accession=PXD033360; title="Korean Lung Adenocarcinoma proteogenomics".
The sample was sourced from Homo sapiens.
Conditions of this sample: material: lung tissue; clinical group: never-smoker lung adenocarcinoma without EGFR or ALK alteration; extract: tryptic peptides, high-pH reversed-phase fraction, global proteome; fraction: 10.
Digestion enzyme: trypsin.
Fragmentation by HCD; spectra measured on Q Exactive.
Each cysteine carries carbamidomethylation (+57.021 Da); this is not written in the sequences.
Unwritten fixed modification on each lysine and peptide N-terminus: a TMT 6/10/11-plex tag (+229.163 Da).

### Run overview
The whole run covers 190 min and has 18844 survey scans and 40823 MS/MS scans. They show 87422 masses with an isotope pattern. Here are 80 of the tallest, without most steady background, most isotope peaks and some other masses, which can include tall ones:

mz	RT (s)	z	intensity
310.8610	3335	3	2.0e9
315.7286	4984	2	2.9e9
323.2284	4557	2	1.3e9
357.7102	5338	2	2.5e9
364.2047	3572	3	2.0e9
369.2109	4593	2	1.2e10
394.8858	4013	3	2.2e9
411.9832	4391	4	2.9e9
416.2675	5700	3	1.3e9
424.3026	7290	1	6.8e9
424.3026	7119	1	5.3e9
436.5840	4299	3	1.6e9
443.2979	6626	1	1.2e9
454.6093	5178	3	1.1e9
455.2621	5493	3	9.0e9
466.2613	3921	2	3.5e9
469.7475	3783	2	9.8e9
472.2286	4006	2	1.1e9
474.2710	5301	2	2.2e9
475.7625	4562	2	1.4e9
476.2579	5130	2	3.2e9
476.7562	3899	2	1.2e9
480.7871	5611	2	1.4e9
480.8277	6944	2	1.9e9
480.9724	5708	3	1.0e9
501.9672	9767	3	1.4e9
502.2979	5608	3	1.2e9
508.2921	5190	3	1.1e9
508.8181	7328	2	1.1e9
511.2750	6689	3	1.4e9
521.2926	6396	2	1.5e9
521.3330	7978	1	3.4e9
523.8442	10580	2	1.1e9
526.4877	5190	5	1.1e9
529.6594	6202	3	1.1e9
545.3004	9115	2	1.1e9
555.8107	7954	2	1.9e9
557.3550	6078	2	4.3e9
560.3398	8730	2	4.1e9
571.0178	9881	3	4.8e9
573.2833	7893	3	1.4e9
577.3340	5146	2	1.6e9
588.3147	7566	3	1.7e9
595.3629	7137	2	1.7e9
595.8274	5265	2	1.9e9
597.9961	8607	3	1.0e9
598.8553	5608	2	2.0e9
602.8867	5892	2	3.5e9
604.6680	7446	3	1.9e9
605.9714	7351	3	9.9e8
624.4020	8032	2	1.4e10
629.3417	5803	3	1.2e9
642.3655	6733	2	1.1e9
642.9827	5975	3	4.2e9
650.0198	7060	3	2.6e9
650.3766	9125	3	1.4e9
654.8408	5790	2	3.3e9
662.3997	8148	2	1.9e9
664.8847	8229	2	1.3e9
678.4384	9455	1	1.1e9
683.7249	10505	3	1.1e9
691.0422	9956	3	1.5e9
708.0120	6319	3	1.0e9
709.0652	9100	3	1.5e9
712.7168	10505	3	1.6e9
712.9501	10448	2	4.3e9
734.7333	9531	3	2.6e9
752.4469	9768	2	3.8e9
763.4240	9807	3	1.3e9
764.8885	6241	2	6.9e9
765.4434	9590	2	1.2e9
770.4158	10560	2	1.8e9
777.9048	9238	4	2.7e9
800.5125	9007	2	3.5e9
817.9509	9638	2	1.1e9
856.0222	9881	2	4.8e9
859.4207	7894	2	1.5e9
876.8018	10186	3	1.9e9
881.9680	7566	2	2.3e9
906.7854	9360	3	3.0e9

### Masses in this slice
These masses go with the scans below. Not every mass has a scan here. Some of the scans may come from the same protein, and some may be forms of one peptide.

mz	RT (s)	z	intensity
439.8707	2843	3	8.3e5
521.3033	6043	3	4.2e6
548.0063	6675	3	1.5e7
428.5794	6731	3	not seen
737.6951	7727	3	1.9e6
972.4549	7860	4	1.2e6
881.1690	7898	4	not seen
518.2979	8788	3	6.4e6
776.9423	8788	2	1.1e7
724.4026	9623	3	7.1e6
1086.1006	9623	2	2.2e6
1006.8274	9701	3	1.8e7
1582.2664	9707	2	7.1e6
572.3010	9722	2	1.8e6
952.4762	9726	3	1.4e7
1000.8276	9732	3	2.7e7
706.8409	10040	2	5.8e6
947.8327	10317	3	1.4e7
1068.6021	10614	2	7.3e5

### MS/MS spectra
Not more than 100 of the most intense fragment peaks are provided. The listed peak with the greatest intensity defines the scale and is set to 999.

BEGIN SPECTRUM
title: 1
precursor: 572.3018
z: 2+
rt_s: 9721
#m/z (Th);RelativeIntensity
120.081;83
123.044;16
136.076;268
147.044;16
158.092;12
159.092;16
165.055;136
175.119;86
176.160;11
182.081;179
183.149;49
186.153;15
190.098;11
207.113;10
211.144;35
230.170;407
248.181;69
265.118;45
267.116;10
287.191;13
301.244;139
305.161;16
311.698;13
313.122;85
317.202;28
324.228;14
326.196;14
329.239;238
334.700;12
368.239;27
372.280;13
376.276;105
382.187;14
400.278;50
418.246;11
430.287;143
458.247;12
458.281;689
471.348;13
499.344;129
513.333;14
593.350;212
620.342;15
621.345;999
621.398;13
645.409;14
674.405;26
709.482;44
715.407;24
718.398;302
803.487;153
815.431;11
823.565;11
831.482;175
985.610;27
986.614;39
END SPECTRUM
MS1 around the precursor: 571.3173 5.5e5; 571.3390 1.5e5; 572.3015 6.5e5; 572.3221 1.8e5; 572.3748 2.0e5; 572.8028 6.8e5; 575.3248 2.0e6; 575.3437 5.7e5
What each peak is:
136.076 → immonium Y
182.081 → y1
183.149 → PI-CO internal
211.144 → PI internal
230.170 → whole tag
301.244 → a1
313.122 → y2
329.239 → b1
430.287 → a2
458.281 → b2
593.350 → a3
621.345 → b3
718.398 → b4
803.487 → a5
831.482 → b5
Putative peptide: VEYPIMY, 0.98

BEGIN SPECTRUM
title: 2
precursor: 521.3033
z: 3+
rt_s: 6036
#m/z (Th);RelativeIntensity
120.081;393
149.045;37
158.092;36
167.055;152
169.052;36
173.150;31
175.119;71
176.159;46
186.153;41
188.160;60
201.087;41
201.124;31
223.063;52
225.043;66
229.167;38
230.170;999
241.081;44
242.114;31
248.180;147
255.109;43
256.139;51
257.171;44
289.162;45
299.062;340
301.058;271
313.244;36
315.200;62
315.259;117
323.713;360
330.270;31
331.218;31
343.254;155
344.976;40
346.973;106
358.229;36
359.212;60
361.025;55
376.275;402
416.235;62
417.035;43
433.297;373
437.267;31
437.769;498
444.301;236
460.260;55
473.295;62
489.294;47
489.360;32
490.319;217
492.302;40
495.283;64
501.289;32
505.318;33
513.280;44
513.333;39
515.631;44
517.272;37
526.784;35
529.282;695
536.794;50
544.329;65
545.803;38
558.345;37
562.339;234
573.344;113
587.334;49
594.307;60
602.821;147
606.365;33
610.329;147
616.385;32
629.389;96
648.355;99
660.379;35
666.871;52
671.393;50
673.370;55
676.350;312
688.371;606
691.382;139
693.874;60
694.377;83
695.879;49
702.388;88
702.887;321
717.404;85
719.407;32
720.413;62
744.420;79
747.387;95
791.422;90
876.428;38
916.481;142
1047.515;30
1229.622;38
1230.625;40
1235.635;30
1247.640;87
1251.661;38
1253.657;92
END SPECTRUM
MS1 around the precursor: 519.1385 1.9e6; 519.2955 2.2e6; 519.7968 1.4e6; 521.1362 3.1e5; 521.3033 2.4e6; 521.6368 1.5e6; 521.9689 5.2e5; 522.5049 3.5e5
What each peak is:
230.170 → whole tag
315.200 → y3-NH3++
323.713 → y3++
331.218 → b1
376.275 → y1
437.769 → y5++
444.301 → b2
473.295 → y2-NH3
490.319 → y2
495.283 → y6++
515.631 → p-NH3+++
536.794 → b7++
573.344 → b3
629.389 → y3-NH3
660.379 → a4
688.371 → b4
744.420 → y4-NH3
916.481 → b6
Putative peptide: TLEDLDRNK, 0.99

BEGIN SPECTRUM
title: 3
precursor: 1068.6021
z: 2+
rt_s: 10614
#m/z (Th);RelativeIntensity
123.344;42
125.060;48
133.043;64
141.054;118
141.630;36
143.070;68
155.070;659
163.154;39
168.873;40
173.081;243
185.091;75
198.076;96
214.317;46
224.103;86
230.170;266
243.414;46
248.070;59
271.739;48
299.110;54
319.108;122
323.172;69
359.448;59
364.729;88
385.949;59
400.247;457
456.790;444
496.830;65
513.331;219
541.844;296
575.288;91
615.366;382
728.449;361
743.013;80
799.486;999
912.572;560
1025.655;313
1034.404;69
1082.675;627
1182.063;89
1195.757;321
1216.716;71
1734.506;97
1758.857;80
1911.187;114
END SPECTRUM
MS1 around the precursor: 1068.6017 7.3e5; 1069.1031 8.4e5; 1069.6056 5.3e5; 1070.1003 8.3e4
What each peak is:
133.043 → immonium C(cam)
230.170 → whole tag
248.070 → CS internal
319.108 → CSA internal
615.366 → b5
728.449 → b6
799.486 → b7
912.572 → b8
1025.655 → b9
1082.675 → b10
1195.757 → b11
Putative peptide: GALGSIALLGLVGTTVCSAF, 0.90

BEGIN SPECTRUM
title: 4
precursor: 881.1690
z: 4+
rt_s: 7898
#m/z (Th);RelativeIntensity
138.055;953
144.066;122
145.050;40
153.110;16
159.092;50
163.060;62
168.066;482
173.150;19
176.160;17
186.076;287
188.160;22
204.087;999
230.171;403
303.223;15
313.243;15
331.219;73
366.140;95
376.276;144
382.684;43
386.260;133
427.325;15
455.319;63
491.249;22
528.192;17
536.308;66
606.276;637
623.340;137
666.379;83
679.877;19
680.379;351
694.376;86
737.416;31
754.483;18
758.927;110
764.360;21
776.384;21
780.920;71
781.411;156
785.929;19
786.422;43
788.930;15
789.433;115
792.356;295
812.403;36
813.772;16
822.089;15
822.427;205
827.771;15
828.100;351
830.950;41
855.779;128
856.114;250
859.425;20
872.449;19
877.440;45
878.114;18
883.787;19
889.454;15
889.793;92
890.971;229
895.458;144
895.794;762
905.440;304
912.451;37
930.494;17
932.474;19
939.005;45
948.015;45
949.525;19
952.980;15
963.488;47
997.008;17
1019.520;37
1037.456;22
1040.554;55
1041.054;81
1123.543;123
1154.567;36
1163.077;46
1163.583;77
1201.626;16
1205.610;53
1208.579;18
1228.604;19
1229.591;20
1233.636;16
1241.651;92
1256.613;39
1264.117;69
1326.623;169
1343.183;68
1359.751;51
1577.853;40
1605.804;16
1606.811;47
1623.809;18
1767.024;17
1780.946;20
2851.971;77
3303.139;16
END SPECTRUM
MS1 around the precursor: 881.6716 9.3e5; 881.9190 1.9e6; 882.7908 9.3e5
What each peak is:
138.055 → ox HexNAc fragment
144.066 → ox HexNAc fragment
159.092 → immonium W
168.066 → ox HexNAc-2H2O
186.076 → ox HexNAc-H2O
204.087 → ox HexNAc
230.171 → whole tag
303.223 → a1
331.219 → b1
366.140 → ox HexHexNAc
376.276 → y1
427.325 → PK-CO internal
455.319 → PK internal
491.249 → b2
528.192 → ox Hex2HexNAc
536.308 → y2
606.276 → b3
623.340 → y3
680.379 → b7++
694.376 → y4
754.483 → WLPK internal
764.360 → a4
780.920 → y10-NH3++
781.411 → y5
785.929 → b9++
789.433 → y10++
792.356 → b4
828.100 → Y0+++
877.440 → a5
895.794 → Y1+++
905.440 → b5
912.451 → y6
939.005 → y12++
963.488 → Y2+++
1123.543 → y8
1241.651 → Y0++
1343.183 → Y1++
1359.751 → b7
1577.853 → y10
Putative peptide: TCDWLPKPNMSASCK plus an N-glycan near 1038 Da; its composition is open, taking the precursor as the M+1 isotope peak, 0.90

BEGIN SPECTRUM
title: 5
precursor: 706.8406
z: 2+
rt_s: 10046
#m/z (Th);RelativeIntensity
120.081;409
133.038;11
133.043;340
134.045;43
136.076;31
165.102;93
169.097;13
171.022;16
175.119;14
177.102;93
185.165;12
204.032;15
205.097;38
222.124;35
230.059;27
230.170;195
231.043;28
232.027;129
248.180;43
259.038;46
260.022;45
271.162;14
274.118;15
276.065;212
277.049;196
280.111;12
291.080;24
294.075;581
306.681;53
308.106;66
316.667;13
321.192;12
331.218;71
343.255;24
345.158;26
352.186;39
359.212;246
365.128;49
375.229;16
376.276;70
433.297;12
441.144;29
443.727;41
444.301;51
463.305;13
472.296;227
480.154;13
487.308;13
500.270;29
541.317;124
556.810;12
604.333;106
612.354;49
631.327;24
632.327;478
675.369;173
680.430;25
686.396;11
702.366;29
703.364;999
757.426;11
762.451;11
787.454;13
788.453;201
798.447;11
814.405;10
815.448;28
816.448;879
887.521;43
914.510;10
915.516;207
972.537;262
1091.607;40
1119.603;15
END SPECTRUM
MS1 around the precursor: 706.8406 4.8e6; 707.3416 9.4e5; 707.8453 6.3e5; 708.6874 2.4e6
What each peak is:
120.081 → immonium F
133.043 → immonium C(cam)
134.045 → y1
177.102 → GF-CO internal
205.097 → GF internal
230.170 → whole tag
276.065 → y2-H2O
280.111 → FC-CO internal
294.075 → y2
308.106 → FC internal
331.218 → a1
345.158 → ICA internal
359.212 → b1
365.128 → GFC internal
441.144 → y3
444.301 → a2
472.296 → b2
480.154 → y4-H2O
604.333 → a3
632.327 → b3
675.369 → a4
703.364 → b4
788.453 → a5
816.448 → b5
887.521 → a6
915.516 → b6
972.537 → b7
1091.607 → a8
1119.603 → b8
Putative peptide: EICALVGFCD, 0.99

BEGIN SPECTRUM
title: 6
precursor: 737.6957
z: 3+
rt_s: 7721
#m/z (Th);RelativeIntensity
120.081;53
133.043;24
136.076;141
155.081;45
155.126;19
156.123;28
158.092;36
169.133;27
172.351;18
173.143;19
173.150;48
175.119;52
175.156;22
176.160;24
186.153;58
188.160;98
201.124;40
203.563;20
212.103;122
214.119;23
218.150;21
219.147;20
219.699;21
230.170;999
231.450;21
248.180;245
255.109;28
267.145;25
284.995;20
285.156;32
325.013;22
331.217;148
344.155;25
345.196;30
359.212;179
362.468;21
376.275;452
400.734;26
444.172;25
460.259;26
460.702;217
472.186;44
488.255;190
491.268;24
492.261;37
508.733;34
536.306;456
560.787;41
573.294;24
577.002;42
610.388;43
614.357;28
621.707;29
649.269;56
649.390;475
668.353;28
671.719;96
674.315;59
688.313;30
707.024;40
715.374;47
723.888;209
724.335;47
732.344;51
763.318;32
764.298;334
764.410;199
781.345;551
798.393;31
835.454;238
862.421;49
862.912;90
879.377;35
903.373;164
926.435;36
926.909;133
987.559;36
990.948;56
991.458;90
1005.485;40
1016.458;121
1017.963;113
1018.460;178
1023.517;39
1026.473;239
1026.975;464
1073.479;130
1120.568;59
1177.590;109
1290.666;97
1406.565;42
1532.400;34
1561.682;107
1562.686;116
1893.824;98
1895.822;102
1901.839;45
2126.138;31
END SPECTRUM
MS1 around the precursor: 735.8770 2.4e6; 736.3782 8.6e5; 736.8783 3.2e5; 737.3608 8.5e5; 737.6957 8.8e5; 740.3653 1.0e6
What each peak is:
133.043 → immonium C(cam)
212.103 → GPG internal
230.170 → whole tag
331.217 → a1
359.212 → b1
376.275 → y1
460.259 → a2
472.186 → PGMAD internal
488.255 → b2
536.306 → y2
560.787 → y8++
649.390 → y3
715.374 → y11-NH3++
723.888 → y11++
763.318 → b4
764.410 → y4
835.454 → y5
1023.517 → y7
1120.568 → y8
1177.590 → y9
1290.666 → y10
Putative peptide: EECDRLGPGMADICK via the M+2 peak, 0.90

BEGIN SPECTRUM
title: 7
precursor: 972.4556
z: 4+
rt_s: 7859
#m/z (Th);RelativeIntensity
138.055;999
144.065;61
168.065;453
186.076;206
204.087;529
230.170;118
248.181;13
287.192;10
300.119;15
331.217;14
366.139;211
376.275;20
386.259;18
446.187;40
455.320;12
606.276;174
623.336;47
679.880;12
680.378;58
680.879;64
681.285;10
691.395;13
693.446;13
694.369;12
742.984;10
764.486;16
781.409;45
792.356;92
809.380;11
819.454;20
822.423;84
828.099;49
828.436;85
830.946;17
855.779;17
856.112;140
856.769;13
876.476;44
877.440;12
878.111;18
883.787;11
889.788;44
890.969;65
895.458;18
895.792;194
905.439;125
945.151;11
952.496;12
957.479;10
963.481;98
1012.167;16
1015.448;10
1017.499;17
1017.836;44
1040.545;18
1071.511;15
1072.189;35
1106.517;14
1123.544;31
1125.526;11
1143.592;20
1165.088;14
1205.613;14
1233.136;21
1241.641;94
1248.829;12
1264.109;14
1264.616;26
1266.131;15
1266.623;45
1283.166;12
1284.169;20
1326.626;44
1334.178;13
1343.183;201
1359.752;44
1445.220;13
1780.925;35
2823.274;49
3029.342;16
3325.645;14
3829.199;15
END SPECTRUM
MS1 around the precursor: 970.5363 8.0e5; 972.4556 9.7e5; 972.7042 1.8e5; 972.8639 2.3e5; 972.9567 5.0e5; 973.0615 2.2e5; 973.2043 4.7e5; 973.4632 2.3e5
What each peak is:
138.055 → ox HexNAc fragment
144.065 → ox HexNAc fragment
168.065 → ox HexNAc-2H2O
186.076 → ox HexNAc-H2O
204.087 → ox HexNAc
230.170 → whole tag
331.217 → b1
366.139 → ox HexHexNAc
376.275 → y1
455.320 → PK internal
606.276 → b3
623.336 → y3
680.378 → b7++
680.879 → b7++ isotope
694.369 → y4
781.409 → y5
792.356 → b4
828.099 → Y0+++
828.436 → Y0+++ isotope
877.440 → a5
895.792 → Y1+++
905.439 → b5
963.481 → Y2+++
1012.167 → Y2+Fuc+++
1017.499 → Y3+++
1017.836 → Y3+++ isotope
1106.517 → y8-NH3
1123.544 → y8
1241.641 → Y0++
1343.183 → Y1++
1359.752 → b7
Putative peptide: TCDWLPKPNMSASCK plus an N-glycan near 1404 Da; its composition is open, taking the precursor as the M+1 isotope peak, 0.90

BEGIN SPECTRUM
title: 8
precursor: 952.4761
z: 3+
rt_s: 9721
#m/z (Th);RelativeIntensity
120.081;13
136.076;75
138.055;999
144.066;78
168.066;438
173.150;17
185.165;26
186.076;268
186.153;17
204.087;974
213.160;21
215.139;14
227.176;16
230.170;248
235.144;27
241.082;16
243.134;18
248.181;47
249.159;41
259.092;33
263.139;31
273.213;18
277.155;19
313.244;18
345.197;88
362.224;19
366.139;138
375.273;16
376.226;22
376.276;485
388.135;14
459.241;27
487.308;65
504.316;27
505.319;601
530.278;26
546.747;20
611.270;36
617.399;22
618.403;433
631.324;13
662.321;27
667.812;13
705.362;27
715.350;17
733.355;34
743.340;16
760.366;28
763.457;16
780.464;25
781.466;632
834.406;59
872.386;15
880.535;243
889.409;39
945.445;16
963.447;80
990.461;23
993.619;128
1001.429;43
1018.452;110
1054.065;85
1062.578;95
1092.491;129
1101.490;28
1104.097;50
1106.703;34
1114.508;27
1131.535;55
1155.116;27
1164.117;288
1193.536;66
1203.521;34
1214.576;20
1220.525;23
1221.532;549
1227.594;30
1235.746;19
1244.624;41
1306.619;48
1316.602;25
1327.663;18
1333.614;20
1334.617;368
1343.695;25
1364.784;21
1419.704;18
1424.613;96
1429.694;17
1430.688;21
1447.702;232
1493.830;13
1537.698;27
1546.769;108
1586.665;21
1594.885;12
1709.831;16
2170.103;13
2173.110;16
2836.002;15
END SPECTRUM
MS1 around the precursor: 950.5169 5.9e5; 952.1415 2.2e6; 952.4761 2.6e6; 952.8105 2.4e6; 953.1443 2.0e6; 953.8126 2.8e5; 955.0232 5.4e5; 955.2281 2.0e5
What each peak is:
136.076 → immonium Y
138.055 → ox HexNAc fragment
144.066 → ox HexNAc fragment
168.066 → ox HexNAc-2H2O
185.165 → LV-CO internal
186.076 → ox HexNAc-H2O
204.087 → ox HexNAc
213.160 → LV internal
215.139 → EI-CO internal
227.176 → IL internal
230.170 → whole tag
235.144 → VY-CO internal
241.082 → EE-H2O internal
243.134 → EI internal
249.159 → YL-CO internal
259.092 → EE internal
263.139 → VY internal
277.155 → YL internal
345.197 → b1
366.139 → ox HexHexNAc
376.226 → LVY internal
376.276 → y1
388.135 → EEE internal
459.241 → b2
487.308 → y2-H2O
505.319 → y2
530.278 → b3
618.403 → y3
631.324 → b4
743.340 → b5-NH3
760.366 → b5
763.457 → y4-H2O
781.466 → y4
872.386 → b6-NH3
880.535 → y5
889.409 → b6
990.461 → a7
993.619 → y6
1001.429 → b7-NH3
1018.452 → b7
1062.578 → Y0++
1106.703 → y7
1114.508 → b8-NH3
1131.535 → b8
1164.117 → Y1++
1227.594 → b9-NH3
1235.746 → y8
1244.624 → b9
1343.695 → b10
1364.784 → y9
1493.830 → y10
1594.885 → y11
Putative peptide: DN[+730.2644]ATEEEILVYLEK via the M+1 peak, 0.90

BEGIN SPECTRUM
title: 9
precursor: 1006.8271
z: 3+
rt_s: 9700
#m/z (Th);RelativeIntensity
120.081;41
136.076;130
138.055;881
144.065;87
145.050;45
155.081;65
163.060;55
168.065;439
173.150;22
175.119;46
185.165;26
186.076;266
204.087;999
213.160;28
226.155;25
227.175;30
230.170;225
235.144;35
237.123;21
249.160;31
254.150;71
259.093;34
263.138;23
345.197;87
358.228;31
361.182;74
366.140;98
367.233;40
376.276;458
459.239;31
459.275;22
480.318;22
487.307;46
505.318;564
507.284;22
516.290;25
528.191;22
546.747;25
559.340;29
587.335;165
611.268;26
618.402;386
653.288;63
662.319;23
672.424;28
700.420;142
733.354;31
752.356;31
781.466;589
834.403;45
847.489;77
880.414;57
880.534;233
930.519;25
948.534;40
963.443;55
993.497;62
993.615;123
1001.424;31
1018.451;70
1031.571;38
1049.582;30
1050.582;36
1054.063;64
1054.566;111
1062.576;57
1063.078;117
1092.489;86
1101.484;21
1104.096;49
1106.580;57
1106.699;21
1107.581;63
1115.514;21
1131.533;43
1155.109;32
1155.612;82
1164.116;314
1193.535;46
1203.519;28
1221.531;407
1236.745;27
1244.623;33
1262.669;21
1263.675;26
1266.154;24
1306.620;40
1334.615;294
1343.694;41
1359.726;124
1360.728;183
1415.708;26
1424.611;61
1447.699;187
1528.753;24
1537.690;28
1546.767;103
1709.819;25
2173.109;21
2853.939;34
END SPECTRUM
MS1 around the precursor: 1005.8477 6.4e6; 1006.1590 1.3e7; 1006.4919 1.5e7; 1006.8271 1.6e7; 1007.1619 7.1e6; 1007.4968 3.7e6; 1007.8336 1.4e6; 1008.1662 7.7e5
What each peak is:
136.076 → immonium Y
138.055 → ox HexNAc fragment
144.065 → ox HexNAc fragment
168.065 → ox HexNAc-2H2O
185.165 → LV-CO internal
186.076 → ox HexNAc-H2O
204.087 → ox HexNAc
213.160 → LV internal
227.175 → IL internal
230.170 → whole tag
235.144 → VY-CO internal
259.093 → EE internal
263.138 → VY internal
345.197 → b1
366.140 → ox HexHexNAc
376.276 → y1
459.239 → b2
487.307 → y2-H2O
505.318 → y2
528.191 → ox Hex2HexNAc
618.402 → y3
781.466 → y4
880.534 → y5
993.615 → y6
1001.424 → b7-NH3
1018.451 → b7
1062.576 → Y0++
1063.078 → Y0++ isotope
1106.699 → y7
1131.533 → b8
1164.116 → Y1++
1244.623 → b9
1343.694 → b10
Putative peptide: DN[+892.3172]ATEEEILVYLEK via the M+2 peak, 0.90

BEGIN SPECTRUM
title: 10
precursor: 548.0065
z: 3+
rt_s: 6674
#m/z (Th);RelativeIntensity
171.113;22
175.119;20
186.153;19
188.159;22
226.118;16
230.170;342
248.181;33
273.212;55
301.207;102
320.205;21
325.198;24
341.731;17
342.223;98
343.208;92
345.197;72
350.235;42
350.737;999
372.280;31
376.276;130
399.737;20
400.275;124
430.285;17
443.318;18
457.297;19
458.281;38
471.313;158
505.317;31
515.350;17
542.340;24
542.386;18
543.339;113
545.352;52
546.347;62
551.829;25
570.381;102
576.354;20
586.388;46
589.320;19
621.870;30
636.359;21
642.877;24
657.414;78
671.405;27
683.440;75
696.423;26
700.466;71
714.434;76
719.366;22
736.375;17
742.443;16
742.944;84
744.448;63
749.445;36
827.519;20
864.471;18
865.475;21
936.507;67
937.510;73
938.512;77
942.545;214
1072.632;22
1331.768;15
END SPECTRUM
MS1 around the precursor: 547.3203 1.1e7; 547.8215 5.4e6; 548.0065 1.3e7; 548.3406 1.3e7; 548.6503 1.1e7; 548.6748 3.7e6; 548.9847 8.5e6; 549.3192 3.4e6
What each peak is:
171.113 → VA internal
230.170 → whole tag
273.212 → a1
301.207 → b1
325.198 → PAR internal
342.223 → y4-NH3++
350.737 → y4++
372.280 → a2
376.276 → y1
399.737 → y5-NH3++
400.275 → b2
443.318 → a3
471.313 → b3
515.350 → y2-NH3
542.386 → a4
570.381 → b4
586.388 → y3-NH3
621.870 → y10++
657.414 → b5
671.405 → y11++
683.440 → y4-NH3
696.423 → b6-H2O
700.466 → y4
714.434 → b6
827.519 → b7
942.545 → b8
1072.632 → y8
Putative peptide: AVAVSGLDPARK, 0.99

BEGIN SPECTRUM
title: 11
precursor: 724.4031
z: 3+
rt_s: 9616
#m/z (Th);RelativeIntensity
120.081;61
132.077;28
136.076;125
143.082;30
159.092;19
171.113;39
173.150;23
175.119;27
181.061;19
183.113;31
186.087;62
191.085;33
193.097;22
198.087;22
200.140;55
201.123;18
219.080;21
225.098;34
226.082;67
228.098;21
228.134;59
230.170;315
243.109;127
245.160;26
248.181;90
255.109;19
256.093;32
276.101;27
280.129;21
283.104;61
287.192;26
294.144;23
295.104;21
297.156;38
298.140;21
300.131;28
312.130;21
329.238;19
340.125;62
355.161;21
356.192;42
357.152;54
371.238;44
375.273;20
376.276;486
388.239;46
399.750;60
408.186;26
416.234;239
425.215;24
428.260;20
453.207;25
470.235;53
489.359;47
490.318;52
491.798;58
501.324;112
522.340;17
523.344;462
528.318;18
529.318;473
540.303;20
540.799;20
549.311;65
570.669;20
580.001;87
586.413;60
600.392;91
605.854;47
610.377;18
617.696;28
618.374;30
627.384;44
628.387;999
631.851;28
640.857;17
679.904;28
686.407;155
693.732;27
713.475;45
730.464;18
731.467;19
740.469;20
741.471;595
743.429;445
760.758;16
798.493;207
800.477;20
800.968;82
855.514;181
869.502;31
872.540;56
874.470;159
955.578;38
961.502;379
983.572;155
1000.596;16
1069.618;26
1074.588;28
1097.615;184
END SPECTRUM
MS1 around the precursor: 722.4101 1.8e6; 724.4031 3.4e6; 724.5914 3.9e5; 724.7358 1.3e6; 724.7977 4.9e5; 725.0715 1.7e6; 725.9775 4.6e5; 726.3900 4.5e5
What each peak is:
120.081 → immonium F
136.076 → immonium Y
171.113 → IG internal
183.113 → IS-H2O internal
186.087 → GQ internal
191.085 → SM-CO internal
200.140 → NI-CO internal
201.123 → IS internal
219.080 → SM internal
228.134 → NI internal
230.170 → whole tag
243.109 → QN internal
276.101 → SMG internal
287.192 → b1
300.131 → GQN internal
356.192 → QNI internal
357.152 → GGQN internal
376.276 → y1
388.239 → a2
416.234 → b2
501.324 → a3
523.344 → y2
529.318 → b3
600.392 → a4
610.377 → b4-H2O
628.387 → b4
686.407 → y3
713.475 → a5
741.471 → b5
743.429 → y4
798.493 → b6
855.514 → b7
874.470 → y5
955.578 → a8
961.502 → y6
983.572 → b8
1069.618 → a9
1074.588 → y7
1097.615 → b9
Putative peptide: GEIVIGGQNISMGYFK, 0.99

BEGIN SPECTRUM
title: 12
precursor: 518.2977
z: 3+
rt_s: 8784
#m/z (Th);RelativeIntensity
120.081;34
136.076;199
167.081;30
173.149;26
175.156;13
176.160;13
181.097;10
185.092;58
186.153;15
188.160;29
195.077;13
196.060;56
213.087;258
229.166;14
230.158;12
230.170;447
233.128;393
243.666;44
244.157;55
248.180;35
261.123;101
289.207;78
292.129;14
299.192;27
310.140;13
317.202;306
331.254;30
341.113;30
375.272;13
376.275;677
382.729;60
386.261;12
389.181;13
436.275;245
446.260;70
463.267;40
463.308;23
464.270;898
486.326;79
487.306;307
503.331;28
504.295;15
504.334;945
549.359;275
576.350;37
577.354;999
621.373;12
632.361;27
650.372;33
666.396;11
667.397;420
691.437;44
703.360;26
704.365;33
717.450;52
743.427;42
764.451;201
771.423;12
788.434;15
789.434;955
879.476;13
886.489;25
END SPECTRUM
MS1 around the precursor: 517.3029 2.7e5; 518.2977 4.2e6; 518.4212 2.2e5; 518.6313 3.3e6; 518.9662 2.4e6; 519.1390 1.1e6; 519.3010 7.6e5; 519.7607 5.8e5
What each peak is:
120.081 → immonium F
136.076 → immonium Y
185.092 → PD-CO internal
213.087 → PD internal
230.170 → whole tag
233.128 → PY-CO internal
244.157 → y2-NH3++
261.123 → PY internal
289.207 → a1
292.129 → YQ internal
310.140 → PDP internal
317.202 → b1
376.275 → y1
382.729 → y4++
389.181 → PYQ internal
436.275 → a2
446.260 → b2-H2O
464.270 → b2
486.326 → y2-H2O
487.306 → y2-NH3
504.334 → y2
549.359 → a3
577.354 → b3
650.372 → y3-NH3
667.397 → y3
764.451 → y4
771.423 → b5-H2O
789.434 → b5
879.476 → y5
886.489 → b6
Putative peptide: SFLPDPYQK, 0.99

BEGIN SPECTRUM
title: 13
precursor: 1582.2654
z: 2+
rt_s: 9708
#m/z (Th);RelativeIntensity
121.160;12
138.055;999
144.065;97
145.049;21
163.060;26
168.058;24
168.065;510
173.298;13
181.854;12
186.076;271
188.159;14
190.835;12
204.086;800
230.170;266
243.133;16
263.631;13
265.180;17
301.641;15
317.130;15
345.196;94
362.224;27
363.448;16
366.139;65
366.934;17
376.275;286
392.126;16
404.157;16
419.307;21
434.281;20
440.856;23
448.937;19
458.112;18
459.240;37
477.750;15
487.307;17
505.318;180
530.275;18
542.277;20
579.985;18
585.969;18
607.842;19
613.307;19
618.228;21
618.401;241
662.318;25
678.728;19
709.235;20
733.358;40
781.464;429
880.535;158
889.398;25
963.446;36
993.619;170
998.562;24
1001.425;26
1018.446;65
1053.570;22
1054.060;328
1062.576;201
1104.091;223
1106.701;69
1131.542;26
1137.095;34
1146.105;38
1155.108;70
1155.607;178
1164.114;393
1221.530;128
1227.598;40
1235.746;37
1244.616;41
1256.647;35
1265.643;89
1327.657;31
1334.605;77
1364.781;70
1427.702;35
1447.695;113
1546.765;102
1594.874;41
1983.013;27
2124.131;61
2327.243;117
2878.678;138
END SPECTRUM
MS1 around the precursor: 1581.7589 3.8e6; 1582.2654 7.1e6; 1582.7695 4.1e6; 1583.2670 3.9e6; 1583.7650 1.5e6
What each peak is:
138.055 → ox HexNAc fragment
144.065 → ox HexNAc fragment
168.065 → ox HexNAc-2H2O
186.076 → ox HexNAc-H2O
204.086 → ox HexNAc
230.170 → whole tag
243.133 → EI internal
345.196 → b1
366.139 → ox HexHexNAc
376.275 → y1
459.240 → b2
487.307 → y2-H2O
505.318 → y2
530.275 → b3
613.307 → b4-H2O
618.401 → y3
781.464 → y4
880.535 → y5
993.619 → y6
1001.425 → b7-NH3
1018.446 → b7
1062.576 → Y0++
1106.701 → y7
1131.542 → b8
1164.114 → Y1++
1227.598 → b9-NH3
1235.746 → y8
1244.616 → b9
1265.643 → Y2++
1364.781 → y9
1427.702 → Y4++
1594.874 → y11
2124.131 → Y0
2327.243 → Y1
Putative peptide: DNATEEEILVYLEK, glycosylated (about 1038 Da of glycan, composition uncertain), taking the precursor as the M+1 isotope peak, 0.90

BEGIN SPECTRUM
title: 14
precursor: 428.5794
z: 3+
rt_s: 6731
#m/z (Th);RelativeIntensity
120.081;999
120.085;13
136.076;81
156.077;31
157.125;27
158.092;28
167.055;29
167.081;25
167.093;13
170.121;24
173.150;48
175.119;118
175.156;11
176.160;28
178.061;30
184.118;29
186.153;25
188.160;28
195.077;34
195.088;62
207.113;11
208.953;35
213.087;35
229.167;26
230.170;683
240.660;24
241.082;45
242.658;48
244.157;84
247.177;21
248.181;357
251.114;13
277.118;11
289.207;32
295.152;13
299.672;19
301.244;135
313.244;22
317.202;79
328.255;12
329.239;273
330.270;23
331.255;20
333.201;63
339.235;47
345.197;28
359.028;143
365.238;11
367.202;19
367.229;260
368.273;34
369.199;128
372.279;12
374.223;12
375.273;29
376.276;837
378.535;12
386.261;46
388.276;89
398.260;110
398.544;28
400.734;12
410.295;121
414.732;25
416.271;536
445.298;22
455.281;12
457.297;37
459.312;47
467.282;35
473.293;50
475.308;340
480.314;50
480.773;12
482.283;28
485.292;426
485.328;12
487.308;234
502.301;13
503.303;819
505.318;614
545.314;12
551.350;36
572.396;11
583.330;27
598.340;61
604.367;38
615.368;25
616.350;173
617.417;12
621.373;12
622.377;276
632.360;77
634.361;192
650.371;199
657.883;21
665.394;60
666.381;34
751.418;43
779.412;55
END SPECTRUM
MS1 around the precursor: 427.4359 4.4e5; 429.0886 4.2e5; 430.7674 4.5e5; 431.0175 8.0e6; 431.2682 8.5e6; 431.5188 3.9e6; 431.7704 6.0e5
What each peak is:
120.081 → immonium F
230.170 → whole tag
244.157 → y2-H2O++
277.118 → FE internal
301.244 → a1
329.239 → b1
376.276 → y1
388.276 → a2
398.260 → b2-H2O
416.271 → b2
475.308 → a3
485.292 → b3-H2O
487.308 → y2-H2O
503.303 → b3
505.318 → y2
616.350 → y3-H2O
622.377 → a4
632.360 → b4-H2O
634.361 → y3
650.371 → b4
751.418 → a5
779.412 → b5
Putative peptide: VSSFEEK, 0.95

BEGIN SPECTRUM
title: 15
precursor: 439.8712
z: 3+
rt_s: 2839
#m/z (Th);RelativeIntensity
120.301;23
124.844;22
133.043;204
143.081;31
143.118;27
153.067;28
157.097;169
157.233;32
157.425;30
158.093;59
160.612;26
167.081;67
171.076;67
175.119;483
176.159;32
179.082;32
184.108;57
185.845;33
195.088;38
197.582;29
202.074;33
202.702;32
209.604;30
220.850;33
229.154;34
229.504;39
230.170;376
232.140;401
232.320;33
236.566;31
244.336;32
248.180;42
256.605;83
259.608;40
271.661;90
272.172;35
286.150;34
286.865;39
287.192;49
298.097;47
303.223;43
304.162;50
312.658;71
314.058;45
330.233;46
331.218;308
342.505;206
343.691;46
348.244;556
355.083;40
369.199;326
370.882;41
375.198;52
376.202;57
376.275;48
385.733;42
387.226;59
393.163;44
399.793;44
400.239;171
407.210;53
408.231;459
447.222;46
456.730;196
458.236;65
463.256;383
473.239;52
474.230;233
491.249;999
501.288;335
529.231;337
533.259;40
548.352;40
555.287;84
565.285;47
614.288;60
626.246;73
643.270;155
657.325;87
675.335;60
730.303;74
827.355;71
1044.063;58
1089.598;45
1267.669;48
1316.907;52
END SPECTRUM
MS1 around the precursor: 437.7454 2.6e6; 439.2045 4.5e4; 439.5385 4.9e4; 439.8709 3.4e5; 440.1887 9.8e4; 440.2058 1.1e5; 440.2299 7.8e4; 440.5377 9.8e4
What each peak is:
133.043 → immonium C(cam)
158.093 → y1-NH3
175.119 → y1
195.088 → HG internal
230.170 → whole tag
232.140 → y2
256.605 → y4-NH3++
298.097 → CH internal
303.223 → a1
331.218 → b1
369.199 → y3
463.256 → a2
473.239 → b2-H2O
491.249 → b2
529.231 → y4
626.246 → y5-NH3
643.270 → y5
657.325 → b4-H2O
675.335 → b4
730.303 → y6
827.355 → y7
Putative peptide: TCPSNCHGR, 0.99

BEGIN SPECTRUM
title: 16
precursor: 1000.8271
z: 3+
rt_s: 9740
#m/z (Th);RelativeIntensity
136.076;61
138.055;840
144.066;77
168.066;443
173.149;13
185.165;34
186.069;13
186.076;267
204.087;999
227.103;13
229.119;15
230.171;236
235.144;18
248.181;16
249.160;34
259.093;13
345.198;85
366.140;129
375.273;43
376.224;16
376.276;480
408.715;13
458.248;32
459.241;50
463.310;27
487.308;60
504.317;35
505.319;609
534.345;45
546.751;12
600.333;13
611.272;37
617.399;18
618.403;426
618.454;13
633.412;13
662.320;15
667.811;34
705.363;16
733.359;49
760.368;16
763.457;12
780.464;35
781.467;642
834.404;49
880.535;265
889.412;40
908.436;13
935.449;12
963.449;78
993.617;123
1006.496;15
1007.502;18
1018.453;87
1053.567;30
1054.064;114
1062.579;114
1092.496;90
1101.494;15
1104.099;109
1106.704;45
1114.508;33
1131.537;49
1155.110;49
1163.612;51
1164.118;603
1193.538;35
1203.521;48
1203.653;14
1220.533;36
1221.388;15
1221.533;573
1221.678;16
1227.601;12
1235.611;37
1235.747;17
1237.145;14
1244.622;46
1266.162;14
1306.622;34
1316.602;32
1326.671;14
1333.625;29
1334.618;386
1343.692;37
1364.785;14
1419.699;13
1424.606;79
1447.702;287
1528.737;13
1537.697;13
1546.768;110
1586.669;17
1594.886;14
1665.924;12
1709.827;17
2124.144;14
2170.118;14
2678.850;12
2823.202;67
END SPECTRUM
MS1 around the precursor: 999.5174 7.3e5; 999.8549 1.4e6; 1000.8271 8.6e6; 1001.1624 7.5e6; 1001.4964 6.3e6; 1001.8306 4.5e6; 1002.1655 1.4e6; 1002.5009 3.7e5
What each peak is:
136.076 → immonium Y
138.055 → ox HexNAc fragment
144.066 → ox HexNAc fragment
168.066 → ox HexNAc-2H2O
186.076 → ox HexNAc-H2O
204.087 → ox HexNAc
230.171 → whole tag
259.093 → EE internal
345.198 → b1
366.140 → ox HexHexNAc
376.224 → LVY internal
376.276 → y1
459.241 → b2
487.308 → y2-H2O
505.319 → y2
618.403 → y3
760.368 → b5
763.457 → y4-H2O
781.467 → y4
880.535 → y5
889.412 → b6
993.617 → y6
1018.453 → b7
1062.579 → Y0++
1106.704 → y7
1114.508 → b8-NH3
1131.537 → b8
1164.118 → Y1++
1227.601 → b9-NH3
1235.747 → y8
1237.145 → Y1+Fuc++
1244.622 → b9
1326.671 → b10-NH3
1343.692 → b10
1364.785 → y9
1594.886 → y11
1665.924 → y12
2124.144 → Y0
Putative peptide: DN[+876.3223]ATEEEILVYLEK, 0.90

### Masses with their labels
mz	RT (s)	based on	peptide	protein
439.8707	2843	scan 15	TCPSNCHGR	TNXB
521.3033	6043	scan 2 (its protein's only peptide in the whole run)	TLEDLDRNK	RCN3 (rests on one peptide)
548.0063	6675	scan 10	AVAVSGLDPARK	TNXB
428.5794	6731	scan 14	VSSFEEK	MDH2
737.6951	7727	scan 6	EECDRLGPGMADICK via the M+2 peak	PSAP
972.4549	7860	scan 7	TCDWLPKPNMSASCK, glycosylated (about 1404 Da of glycan, composition uncertain), taking the precursor as the M+1 isotope peak	PSAP
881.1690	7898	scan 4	TCDWLPKPNMSASCK with an N-glycan of about 1038 Da, composition not settled, taking the precursor as the M+1 isotope peak	PSAP
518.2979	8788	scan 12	SFLPDPYQK	PSAP
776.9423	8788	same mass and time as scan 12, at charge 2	SFLPDPYQK	PSAP
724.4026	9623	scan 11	GEIVIGGQNISMGYFK	ACSL4
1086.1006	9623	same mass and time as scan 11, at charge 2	GEIVIGGQNISMGYFK	ACSL4
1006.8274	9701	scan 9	DN[+892.3172]ATEEEILVYLEK via the M+2 peak	PSAP
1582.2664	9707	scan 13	DNATEEEILVYLEK carrying about 1038 Da of N-glycan of unsettled composition, taking the precursor as the M+1 isotope peak	PSAP
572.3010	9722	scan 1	VEYPIMY	MGST3
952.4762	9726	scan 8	DN[+730.2644]ATEEEILVYLEK via the M+1 peak	PSAP
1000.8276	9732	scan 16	DN[+876.3223]ATEEEILVYLEK	PSAP
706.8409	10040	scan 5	EICALVGFCD	PSAP
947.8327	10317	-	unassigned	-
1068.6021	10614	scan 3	GALGSIALLGLVGTTVCSAF	MGST3

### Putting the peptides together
- Scans 1 and 3: 2 peptides of Glutathione S-transferase 3, mitochondrial (MGST3, O14880). These scans cover residues 38-44 and 115-134 of its 152 residues.
- Scans 4, 5, 6, 7, 8, 9, 12, 13 and 16: 5 peptides of Prosaposin (PSAP, P07602). These scans cover residues 79-107, 228-242, 263-272 and 441-449 of its 524 residues.
- Scans 10 and 15: 2 peptides of Tenascin-X (TNXB, P22105). These scans cover residues 620-628 and 3314-3325 of its 4244 residues.